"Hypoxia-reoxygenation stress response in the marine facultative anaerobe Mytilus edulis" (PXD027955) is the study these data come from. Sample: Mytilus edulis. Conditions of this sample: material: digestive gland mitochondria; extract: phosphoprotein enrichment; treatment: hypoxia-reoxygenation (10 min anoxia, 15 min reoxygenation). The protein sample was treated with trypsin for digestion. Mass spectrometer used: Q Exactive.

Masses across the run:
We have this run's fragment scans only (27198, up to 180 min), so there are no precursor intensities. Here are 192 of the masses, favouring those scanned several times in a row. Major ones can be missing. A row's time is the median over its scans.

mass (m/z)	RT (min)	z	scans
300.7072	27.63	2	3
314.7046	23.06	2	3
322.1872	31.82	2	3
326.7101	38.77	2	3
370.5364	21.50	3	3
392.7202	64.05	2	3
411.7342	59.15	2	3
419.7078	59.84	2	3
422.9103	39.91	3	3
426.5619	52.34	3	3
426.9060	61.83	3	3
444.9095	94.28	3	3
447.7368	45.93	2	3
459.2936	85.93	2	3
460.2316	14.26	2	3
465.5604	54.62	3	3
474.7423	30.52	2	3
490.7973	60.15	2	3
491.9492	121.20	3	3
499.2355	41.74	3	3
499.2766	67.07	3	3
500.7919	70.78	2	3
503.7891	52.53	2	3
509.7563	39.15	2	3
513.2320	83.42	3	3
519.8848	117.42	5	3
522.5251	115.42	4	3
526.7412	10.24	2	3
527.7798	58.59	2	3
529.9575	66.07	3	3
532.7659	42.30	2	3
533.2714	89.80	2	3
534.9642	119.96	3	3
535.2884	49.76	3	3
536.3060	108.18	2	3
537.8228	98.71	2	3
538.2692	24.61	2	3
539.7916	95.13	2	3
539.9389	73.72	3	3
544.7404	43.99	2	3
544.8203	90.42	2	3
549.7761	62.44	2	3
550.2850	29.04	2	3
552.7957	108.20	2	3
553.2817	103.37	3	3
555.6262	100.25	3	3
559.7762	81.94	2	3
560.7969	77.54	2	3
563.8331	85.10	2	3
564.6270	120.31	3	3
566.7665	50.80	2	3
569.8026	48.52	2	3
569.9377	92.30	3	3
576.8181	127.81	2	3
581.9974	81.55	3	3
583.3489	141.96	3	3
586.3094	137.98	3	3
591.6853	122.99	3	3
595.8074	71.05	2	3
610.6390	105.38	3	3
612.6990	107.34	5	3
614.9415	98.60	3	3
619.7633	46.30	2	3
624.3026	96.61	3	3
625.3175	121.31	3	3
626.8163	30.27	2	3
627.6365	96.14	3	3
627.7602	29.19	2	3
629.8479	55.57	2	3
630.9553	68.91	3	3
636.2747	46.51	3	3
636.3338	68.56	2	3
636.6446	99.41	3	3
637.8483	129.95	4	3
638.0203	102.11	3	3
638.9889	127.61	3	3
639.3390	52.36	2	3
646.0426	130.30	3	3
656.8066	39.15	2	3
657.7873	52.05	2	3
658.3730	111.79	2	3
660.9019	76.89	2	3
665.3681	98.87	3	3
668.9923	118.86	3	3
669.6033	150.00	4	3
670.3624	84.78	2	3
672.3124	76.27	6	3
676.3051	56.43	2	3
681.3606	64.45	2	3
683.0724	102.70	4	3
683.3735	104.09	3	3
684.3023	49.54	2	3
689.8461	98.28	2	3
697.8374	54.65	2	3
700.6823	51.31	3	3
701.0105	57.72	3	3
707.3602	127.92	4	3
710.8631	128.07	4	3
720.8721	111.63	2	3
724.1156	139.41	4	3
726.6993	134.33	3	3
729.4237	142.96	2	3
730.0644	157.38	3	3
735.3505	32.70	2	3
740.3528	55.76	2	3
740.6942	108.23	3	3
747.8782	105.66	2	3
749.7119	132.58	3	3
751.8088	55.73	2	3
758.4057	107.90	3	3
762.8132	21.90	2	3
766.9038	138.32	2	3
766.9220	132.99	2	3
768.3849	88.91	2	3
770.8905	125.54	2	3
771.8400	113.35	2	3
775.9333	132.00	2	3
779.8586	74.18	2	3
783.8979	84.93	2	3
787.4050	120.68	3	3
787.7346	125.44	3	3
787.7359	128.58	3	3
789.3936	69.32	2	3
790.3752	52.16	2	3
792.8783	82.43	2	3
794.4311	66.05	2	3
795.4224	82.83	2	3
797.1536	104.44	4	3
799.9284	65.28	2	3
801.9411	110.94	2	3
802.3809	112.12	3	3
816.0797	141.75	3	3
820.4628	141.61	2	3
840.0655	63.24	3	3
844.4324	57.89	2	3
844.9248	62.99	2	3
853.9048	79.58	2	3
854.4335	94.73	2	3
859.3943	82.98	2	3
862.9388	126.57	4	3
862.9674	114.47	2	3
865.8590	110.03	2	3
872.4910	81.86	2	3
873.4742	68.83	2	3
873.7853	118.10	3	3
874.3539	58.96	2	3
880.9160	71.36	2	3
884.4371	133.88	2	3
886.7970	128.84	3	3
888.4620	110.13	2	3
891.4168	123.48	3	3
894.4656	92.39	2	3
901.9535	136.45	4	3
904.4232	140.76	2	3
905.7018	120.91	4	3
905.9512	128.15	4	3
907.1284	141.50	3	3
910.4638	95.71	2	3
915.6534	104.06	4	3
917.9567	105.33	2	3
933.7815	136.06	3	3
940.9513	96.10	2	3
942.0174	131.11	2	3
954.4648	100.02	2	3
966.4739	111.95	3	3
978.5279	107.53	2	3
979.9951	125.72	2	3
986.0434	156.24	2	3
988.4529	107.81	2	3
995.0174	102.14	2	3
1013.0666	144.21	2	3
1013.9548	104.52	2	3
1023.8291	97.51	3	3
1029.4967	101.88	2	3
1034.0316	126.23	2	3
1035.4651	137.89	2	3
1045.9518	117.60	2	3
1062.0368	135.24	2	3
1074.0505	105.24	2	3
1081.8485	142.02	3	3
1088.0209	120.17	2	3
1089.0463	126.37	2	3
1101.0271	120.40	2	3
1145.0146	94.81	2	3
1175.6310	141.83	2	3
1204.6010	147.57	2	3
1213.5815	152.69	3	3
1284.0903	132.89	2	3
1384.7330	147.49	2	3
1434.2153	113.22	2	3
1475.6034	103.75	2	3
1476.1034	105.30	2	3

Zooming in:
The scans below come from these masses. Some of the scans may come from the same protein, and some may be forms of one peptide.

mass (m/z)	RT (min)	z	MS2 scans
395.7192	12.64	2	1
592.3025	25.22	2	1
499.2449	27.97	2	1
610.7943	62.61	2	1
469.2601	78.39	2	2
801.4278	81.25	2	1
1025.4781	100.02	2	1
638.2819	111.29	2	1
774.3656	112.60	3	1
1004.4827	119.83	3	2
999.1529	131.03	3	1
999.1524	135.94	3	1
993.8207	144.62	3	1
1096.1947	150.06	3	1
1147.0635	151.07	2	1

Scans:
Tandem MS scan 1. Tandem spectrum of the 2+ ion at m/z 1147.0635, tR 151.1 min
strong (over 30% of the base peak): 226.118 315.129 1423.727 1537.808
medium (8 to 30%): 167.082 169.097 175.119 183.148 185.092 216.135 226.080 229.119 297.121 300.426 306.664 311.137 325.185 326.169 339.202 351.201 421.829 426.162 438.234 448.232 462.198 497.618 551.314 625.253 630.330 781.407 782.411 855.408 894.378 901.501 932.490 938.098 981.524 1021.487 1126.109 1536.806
Peptide: AQDFYMILDDVSITELSFGK with an M+1 precursor
Conf.: almost certain
Protein: PHB2 (MEDL_23661, A0A8S3RSP0)
Peak identities: b3-H2O (297.121), b3 (315.129), y3 (351.201), internal DFY (426.162), y4 (438.234), b4 (462.198), y5 (551.314), b5 (625.253), y7 (781.407), y7 isotope (782.411), y9 (981.524), y13 (1423.727), y14 (1536.806), y14 isotope (1537.808)

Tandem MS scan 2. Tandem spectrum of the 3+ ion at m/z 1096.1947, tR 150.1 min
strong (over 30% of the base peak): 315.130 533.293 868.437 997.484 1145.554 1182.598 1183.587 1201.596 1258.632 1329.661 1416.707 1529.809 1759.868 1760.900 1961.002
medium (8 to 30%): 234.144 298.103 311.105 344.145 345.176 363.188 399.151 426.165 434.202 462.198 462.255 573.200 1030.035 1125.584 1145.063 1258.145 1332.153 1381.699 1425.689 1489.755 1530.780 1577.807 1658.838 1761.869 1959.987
Peptide: AQDFYM[Oxidation]ILDDVSITELSFGKEYTAAVESK
Conf.: almost certain
Protein: PHB2 (MEDL_23661, A0A8S3RSP0)
Peak identities: y2 (234.144), b3-NH3 (298.103), internal YM[Oxidation] (311.105), b3 (315.130), internal LDD (344.145), y3-H2O (345.176), y3 (363.188), internal DFY (426.165), a4 (434.202), b4 (462.198), y4 (462.255), y5 (533.293), internal DFYM[Oxidation] (573.200), y8 (868.437), y9 (997.484), y19 2+ (1030.035), y10 (1125.584), y21 2+ (1145.063), b20 2+ (1145.554), y11 (1182.598), y22 2+ (1201.596), y23 2+ (1258.145), y12 (1329.661), y13 (1416.707), y14 (1529.809), y15 (1658.838), y16 (1759.868), y18 (1959.987), y18 isotope (1961.002)

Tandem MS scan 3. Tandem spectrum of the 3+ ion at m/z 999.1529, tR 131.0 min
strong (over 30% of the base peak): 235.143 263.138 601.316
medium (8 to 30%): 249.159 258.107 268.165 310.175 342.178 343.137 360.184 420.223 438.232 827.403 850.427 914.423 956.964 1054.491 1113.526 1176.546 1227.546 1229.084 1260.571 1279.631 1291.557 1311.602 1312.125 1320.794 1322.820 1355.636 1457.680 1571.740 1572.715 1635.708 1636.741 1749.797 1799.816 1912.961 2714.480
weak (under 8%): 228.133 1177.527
Peptide: VYLTANNLMLNITDKDFDSM[Oxidation]LEQYK
Conf.: highly likely
Protein: PHB2 (MEDL_23661, A0A8S3RSP0)
Peak identities: internal NL (228.133), a2 (235.143), internal EQ (258.107), b2 (263.138), y2 (310.175), internal NNL (342.178), y3-H2O (420.223), y3 (438.232), y6 (827.403), y7-CH4SO (850.427), y7 (914.423), y9 (1176.546), y10-CH4SO (1227.546), b22 2+ (1279.631), y10 (1291.557), y11-CH4SO (1355.636), y13 (1635.708)

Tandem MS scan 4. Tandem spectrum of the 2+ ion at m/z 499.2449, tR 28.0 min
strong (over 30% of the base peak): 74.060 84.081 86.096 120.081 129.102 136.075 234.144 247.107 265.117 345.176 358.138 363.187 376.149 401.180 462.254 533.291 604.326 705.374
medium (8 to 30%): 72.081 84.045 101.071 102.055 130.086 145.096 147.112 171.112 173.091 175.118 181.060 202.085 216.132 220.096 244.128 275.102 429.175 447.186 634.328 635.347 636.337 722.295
Compared with scan 2, the neutral mass is about 2289.09 Da lighter. Shared peaks include that scan's y2, y3, y4 and y5.
Peptide: EYTAAVESK
Conf.: almost certain
Protein: PHB2 (MEDL_23661, A0A8S3RSP0)
Peak identities: imm V (72.081), imm T (74.060), imm E-H2O (84.045), imm K-NH3 (84.081), a1 (102.055), y1-H2O (129.102), y1-NH3 (130.086), imm Y (136.075), internal TA-CO (145.096), y1 (147.112), internal AV (171.112), internal TA (173.091), y2-H2O (216.132), y2 (234.144), internal TAA (244.128), a2 (265.117), b2-H2O (275.102), y3-H2O (345.176), y3 (363.187), b3-H2O (376.149), b4-H2O (447.186), y4 (462.254), y5 (533.291), y6 (604.326), y7 (705.374)

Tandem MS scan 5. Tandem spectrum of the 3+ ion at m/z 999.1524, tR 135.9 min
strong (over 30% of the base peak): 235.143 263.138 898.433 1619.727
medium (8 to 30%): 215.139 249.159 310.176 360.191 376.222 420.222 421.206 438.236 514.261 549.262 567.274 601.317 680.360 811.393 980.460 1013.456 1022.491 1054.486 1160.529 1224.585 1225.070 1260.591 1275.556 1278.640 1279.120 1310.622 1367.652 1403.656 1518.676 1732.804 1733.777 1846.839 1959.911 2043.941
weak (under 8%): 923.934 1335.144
The same precursor as scan 3, but 5 min later. A modification may sit on another residue here, which would move the fragments between the two sites. Recurring here: that scan's b2, y2 and y3.
Peptide: VYLTANNLM[Oxidation]LNITDKDFDSMLEQYK
Conf.: almost certain
Protein: PHB2 (MEDL_23661, A0A8S3RSP0)
Peak identities: internal LT (215.139), a2 (235.143), b2 (263.138), y2 (310.176), b3 (376.222), y3-H2O (420.222), y3-NH3 (421.206), y3 (438.236), y4-H2O (549.262), y4 (567.274), y5 (680.360), y6 (811.393), y7 (898.433), y15 2+ (923.934), y16 2+ (980.460), y8 (1013.456), y9 (1160.529), y20 2+ (1224.585), y10 (1275.556), y22 2+ (1310.622), b23-NH3 2+ (1335.144), y11 (1403.656), y12 (1518.676), y13 (1619.727), y14 (1732.804), y15 (1846.839), y16 (1959.911)

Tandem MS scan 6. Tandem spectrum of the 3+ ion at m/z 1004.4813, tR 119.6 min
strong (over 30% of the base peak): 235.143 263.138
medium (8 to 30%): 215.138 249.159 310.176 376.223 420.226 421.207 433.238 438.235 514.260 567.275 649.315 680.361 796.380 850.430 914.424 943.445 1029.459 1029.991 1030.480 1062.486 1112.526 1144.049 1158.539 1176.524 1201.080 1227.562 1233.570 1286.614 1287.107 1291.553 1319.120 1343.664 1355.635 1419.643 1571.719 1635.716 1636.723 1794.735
Relative to scan 3, this peptide measures about 15.99 Da heavier. Recurring here: that scan's b2, y2, y3, y7, y9, y10 and y13.
Peptide: VYLTANNLM[Oxidation]LNITDKDFDSM[Oxidation]LEQYK
Conf.: almost certain
Protein: PHB2 (MEDL_23661, A0A8S3RSP0)
Peak identities: internal LT (215.138), a2 (235.143), b2 (263.138), y2 (310.176), b3 (376.223), y3-H2O (420.226), y3-NH3 (421.207), y3 (438.235), y4 (567.275), y5 (680.361), y7-CH4SO (850.430), y7 (914.424), y8 (1029.459), y9-CH4SO (1112.526), y9 (1176.524), y10 (1291.553), y11 (1419.643), y13-CH4SO (1571.719), y13 (1635.716), y13 isotope (1636.723)

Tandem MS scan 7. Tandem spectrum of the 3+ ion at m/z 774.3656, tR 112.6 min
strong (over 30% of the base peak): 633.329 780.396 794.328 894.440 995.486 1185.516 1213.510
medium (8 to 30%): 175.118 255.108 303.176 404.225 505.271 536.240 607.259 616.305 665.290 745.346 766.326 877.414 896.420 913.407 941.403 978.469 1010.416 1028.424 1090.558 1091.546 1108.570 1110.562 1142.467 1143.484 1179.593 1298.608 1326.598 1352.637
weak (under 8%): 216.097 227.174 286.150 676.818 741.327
Peptide: DRYTEEFSNALTNFQTTQR
Conf.: almost certain
Protein: STX7 (MEDL_2461, A0A8S3PSF1)
Peak identities: y1 (175.118), internal TN (216.097), b2-NH3 (255.108), y2-NH3 (286.150), y2 (303.176), y3 (404.225), y4 (505.271), b4 (536.240), b10 2+ (607.259), y5-NH3 (616.305), y5 (633.329), b5 (665.290), y6 (780.396), b6 (794.328), y7-NH3 (877.414), y7 (894.440), a7 (913.407), b7 (941.403), y8-NH3 (978.469), y8 (995.486), b8-H2O (1010.416), b8 (1028.424), y9-H2O (1090.558), y9-NH3 (1091.546), y9 (1108.570), b9 (1142.467), y10 (1179.593), a10 (1185.516), b10 (1213.510), b11 (1326.598)

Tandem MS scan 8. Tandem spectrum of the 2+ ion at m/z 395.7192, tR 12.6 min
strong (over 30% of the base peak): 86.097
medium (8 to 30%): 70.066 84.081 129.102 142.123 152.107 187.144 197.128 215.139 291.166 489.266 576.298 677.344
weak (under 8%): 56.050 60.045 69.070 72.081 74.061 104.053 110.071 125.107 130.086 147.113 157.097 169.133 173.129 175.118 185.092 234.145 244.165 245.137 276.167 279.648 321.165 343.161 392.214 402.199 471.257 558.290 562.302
Peptide: LTSPTGSK
Conf.: almost certain
Protein: PHB2 (MEDL_23661, A0A8S3RSP0)
Peak identities: imm S (60.045), imm P (70.066), imm T (74.061), imm K-NH3 (84.081), imm L/I (86.097), y1-H2O (129.102), y1-NH3 (130.086), y1 (147.113), internal SP-CO (157.097), internal SP (185.092), a2 (187.144), b2-H2O (197.128), b2 (215.139), y2 (234.145), y5 2+ (245.137), y6-H2O 2+ (279.648), y3 (291.166), internal SPTG (343.161), y4 (392.214), y5-H2O (471.257), y5 (489.266), y6-H2O (558.290), y6 (576.298), y7 (677.344)

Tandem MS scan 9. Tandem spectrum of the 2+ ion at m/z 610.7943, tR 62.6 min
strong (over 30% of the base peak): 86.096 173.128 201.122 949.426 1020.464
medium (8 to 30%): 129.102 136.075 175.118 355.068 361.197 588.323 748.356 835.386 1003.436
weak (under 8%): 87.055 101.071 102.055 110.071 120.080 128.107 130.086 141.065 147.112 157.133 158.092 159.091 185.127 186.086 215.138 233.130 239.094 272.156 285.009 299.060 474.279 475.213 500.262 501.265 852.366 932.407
Peptide: SIANSC[Carbamidomethyl]NIWR
Conf.: almost certain
Protein: Alpha-galactosidase (MEDL_47623, A0A8S3TMT7)
Peak identities: imm L/I (86.096), imm N (87.055), internal IA-CO (157.133), y1-NH3 (158.092), imm W (159.091), a2 (173.128), y1 (175.118), internal IA (185.127), internal AN (186.086), b2 (201.122), b3 (272.156), y2 (361.197), y3 (474.279), y7 2+ (475.213), y4 (588.323), y5 (748.356), y6 (835.386), y7-NH3 (932.407), y7 (949.426), y8-NH3 (1003.436), y8 (1020.464)

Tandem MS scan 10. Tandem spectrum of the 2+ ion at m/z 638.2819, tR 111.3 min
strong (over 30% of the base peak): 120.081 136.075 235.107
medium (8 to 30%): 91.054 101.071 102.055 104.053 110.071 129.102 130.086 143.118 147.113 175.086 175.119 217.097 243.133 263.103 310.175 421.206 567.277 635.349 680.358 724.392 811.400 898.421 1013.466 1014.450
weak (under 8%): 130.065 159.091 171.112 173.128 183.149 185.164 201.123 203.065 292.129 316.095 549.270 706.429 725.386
Against scan 5, this peptide measures about 1719.89 Da lighter. The peaks in common include scan 5's y2, y4, y5, y6 and y8.
Peptide: DFDSMLEQYK
Conf.: almost certain
Protein: PHB2 (MEDL_23661, A0A8S3RSP0)
Peak identities: imm Q (101.071), imm E (102.055), imm M (104.053), imm F (120.081), y1-H2O (129.102), y1-NH3 (130.086), imm Y (136.075), y1 (147.113), internal DS (203.065), a2 (235.107), internal LE (243.133), b2 (263.103), internal QY (292.129), y2 (310.175), y3-NH3 (421.206), y4-H2O (549.270), y4 (567.277), y5 (680.358), y6 (811.400), y8 (1013.466)

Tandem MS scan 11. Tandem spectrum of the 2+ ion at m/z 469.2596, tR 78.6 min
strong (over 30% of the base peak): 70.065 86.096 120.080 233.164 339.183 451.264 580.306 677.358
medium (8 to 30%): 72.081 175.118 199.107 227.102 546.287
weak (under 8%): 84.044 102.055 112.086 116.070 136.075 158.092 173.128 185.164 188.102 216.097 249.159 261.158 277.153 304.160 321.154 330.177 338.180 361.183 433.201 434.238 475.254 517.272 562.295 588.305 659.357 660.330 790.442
Peptide: FLPEIYR
Conf.: almost certain
Protein: PHB2 (MEDL_23661, A0A8S3RSP0)
Peak identities: imm P (70.065), imm E-H2O (84.044), imm L/I (86.096), imm E (102.055), imm R-NH3 (112.086), imm F (120.080), imm Y (136.075), y1-NH3 (158.092), y1 (175.118), internal PE-CO (199.107), internal PE (227.102), a2 (233.164), internal IY-CO (249.159), b2 (261.158), internal IY (277.153), y2-NH3 (321.154), y5-H2O 2+ (330.177), y2 (338.180), y5 2+ (339.183), y3-NH3 (434.238), y3 (451.264), y4-H2O (562.295), y4 (580.306), y5-NH3 (660.330), y5 (677.358), y6 (790.442)

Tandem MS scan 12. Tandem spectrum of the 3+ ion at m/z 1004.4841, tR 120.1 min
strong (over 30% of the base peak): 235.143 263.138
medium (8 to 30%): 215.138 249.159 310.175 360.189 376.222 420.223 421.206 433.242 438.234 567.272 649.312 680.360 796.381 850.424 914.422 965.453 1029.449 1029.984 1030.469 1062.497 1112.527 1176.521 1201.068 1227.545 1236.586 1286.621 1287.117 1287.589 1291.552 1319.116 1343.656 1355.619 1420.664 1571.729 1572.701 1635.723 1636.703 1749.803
The same precursor as scan 6. The peaks in common include that scan's y3, y4, y5, y7, y8, y9, y10 and y13.
Peptide: VYLTANNLM[Oxidation]LNITDKDFDSM[Oxidation]LEQYK
Conf.: highly likely
Protein: PHB2 (MEDL_23661, A0A8S3RSP0)
Peak identities: internal LT (215.138), a2 (235.143), b2 (263.138), y2 (310.175), b3 (376.222), y3-H2O (420.223), y3-NH3 (421.206), y3 (438.234), y4 (567.272), y5 (680.360), y7-CH4SO (850.424), y7 (914.422), y8-CH4SO (965.453), y8 (1029.449), y9-CH4SO (1112.527), y9 (1176.521), y10-CH4SO (1227.545), b22 2+ (1287.589), y10 (1291.552), y13 (1635.723)

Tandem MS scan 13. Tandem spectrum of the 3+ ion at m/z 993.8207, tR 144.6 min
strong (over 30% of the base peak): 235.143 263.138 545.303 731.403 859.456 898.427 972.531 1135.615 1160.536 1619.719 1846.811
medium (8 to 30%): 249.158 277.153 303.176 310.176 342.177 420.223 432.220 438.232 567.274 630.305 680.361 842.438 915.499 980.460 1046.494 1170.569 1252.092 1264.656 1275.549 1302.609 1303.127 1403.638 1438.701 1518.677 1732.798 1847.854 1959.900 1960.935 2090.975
Relative to scan 5, the neutral mass is about 16.00 Da lighter. Recurring here: scan 5's y9, y10, y11, y12, y13, y14, y16 and y16 2+. Shifted by that mass, divided by the ion's charge: that scan's y22 2+ to 1302.609.
Peptide: VYLTANNLMLNITDKDFDSMLEQYK
Conf.: almost certain
Protein: PHB2 (MEDL_23661, A0A8S3RSP0)
Peak identities: a2 (235.143), internal YL-CO (249.158), b2 (263.138), internal YL (277.153), y2 (310.176), internal NNL (342.177), y3-H2O (420.223), y3 (438.232), y4 (567.274), y5 (680.361), y7 (898.427), y16 2+ (980.460), y9 (1160.536), y21 2+ (1252.092), y10 (1275.549), y22 2+ (1302.609), y11 (1403.638), y12 (1518.677), y13 (1619.719), y14 (1732.798), y16 (1959.900), y17 (2090.975)

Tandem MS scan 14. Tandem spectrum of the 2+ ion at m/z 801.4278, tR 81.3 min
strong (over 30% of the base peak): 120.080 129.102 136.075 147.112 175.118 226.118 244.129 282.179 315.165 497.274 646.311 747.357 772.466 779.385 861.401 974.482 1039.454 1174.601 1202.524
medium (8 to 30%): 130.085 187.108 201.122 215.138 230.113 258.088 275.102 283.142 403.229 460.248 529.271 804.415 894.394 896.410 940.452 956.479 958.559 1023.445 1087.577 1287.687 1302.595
Peptide: GSVAISILNTGEGGAGAK
Conf.: almost certain
Protein: Alpha-galactosidase (MEDL_47623, A0A8S3TMT7)
Peak identities: y1-H2O (129.102), y1-NH3 (130.085), y1 (147.112), internal SV (187.108), y2-NH3 (201.122), b3-H2O (226.118), b3 (244.129), b4 (315.165), y5 (403.229), y6 (460.248), b6-H2O (497.274), y8 (646.311), y9 (747.357), y10 (861.401), y11-H2O (956.479), y11 (974.482), y12 (1087.577), y13 (1174.601), y14 (1287.687)

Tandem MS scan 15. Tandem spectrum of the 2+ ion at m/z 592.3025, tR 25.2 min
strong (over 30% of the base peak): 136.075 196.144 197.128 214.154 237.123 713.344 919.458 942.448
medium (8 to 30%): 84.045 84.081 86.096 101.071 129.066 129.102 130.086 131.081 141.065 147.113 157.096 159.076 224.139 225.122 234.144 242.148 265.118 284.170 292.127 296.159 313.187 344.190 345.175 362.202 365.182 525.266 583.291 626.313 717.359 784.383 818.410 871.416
Peptide: QLASASTYQSK
Conf.: almost certain
Protein: STX7 (MEDL_2461, A0A8S3PSF1)
Peak identities: imm Q-NH3 (84.045), imm K-NH3 (84.081), imm L/I (86.096), a1 (101.071), y1-H2O (129.102), y1-NH3 (130.086), internal AS-CO (131.081), imm Y (136.075), internal AS-H2O (141.065), y1 (147.113), internal AS (159.076), a2 (214.154), b2-H2O (224.139), b2-NH3 (225.122), y2 (234.144), internal TY-CO (237.123), b2 (242.148), internal TY (265.118), internal YQ (292.127), b3-NH3 (296.159), b3 (313.187), y3-H2O (344.190), y3-NH3 (345.175), y3 (362.202), y4 (525.266), parent-H2O 2+ (583.291), y5 (626.313), y6 (713.344), y7 (784.383), y8 (871.416), y9 (942.448)

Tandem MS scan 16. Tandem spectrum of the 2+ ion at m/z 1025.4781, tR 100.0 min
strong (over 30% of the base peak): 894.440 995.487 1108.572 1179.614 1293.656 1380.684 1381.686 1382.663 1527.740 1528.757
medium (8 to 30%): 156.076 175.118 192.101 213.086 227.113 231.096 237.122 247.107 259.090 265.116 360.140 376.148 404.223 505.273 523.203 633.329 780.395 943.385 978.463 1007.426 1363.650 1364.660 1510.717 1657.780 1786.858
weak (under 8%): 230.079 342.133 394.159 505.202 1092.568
Compared with scan 7, this peptide measures about 271.13 Da lighter. Shared peaks include that scan's y3, y4, y5, y6, y7, y8, y9 and y10. Moved by the same mass: scan 7's b5 to 394.159 (b3 here), b6 to 523.203 (b4 here).
Peptide: YTEEFSNALTNFQTTQR
Conf.: almost certain
Protein: STX7 (MEDL_2461, A0A8S3PSF1)
Peak identities: y1 (175.118), internal TE-H2O (213.086), internal TE (231.096), a2 (237.122), b2-H2O (247.107), internal EE (259.090), b2 (265.116), internal TEE (360.140), b3-H2O (376.148), b3 (394.159), y3 (404.223), y4 (505.273), b4 (523.203), y5 (633.329), y6 (780.395), y7 (894.440), y8-NH3 (978.463), y8 (995.487), y9 (1108.572), y10 (1179.614), y11 (1293.656), y12-NH3 (1363.650), y12-NH3 isotope (1364.660), y12 (1380.684), y12 isotope (1381.686), y13-NH3 (1510.717), y13 (1527.740), y13 isotope (1528.757)

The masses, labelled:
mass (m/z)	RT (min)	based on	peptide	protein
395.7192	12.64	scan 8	LTSPTGSK	PHB2 (A0A8S3RSP0)
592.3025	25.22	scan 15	QLASASTYQSK	STX7 (A0A8S3PSF1)
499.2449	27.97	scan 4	EYTAAVESK	PHB2 (A0A8S3RSP0)
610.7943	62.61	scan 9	SIANSC[Carbamidomethyl]NIWR	Alpha-galactosidase (A0A8S3TMT7)
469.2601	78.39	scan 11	FLPEIYR	PHB2 (A0A8S3RSP0)
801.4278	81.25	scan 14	GSVAISILNTGEGGAGAK	Alpha-galactosidase (A0A8S3TMT7)
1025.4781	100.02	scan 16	YTEEFSNALTNFQTTQR	STX7 (A0A8S3PSF1)
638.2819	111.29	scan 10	DFDSMLEQYK	PHB2 (A0A8S3RSP0)
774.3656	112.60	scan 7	DRYTEEFSNALTNFQTTQR	STX7 (A0A8S3PSF1)
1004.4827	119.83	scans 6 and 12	VYLTANNLM[Oxidation]LNITDKDFDSM[Oxidation]LEQYK	PHB2 (A0A8S3RSP0)
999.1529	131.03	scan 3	VYLTANNLMLNITDKDFDSM[Oxidation]LEQYK	PHB2 (A0A8S3RSP0)
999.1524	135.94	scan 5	VYLTANNLM[Oxidation]LNITDKDFDSMLEQYK	PHB2 (A0A8S3RSP0)
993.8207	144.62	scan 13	VYLTANNLMLNITDKDFDSMLEQYK	PHB2 (A0A8S3RSP0)
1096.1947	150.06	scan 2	AQDFYM[Oxidation]ILDDVSITELSFGKEYTAAVESK	PHB2 (A0A8S3RSP0)
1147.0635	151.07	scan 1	AQDFYMILDDVSITELSFGK with an M+1 precursor	PHB2 (A0A8S3RSP0)

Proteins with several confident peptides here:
- Scans 1, 2, 3, 4, 5, 6, 8, 10, 11, 12 and 13: 7 peptides of PHB2 (MEDL_23661, A0A8S3RSP0). These scans cover residues 87-94, 113-119, 169-197 and 340-364 of its 367 residues.
- Scans 7, 15 and 16: 3 peptides of STX7 (MEDL_2461, A0A8S3PSF1). These scans cover residues 310-328 and 438-448 of its 495 residues.
- Scans 9 and 14: 2 peptides of Alpha-galactosidase (MEDL_47623, A0A8S3TMT7). These scans cover residues 143-152 and 273-290 of its 343 residues.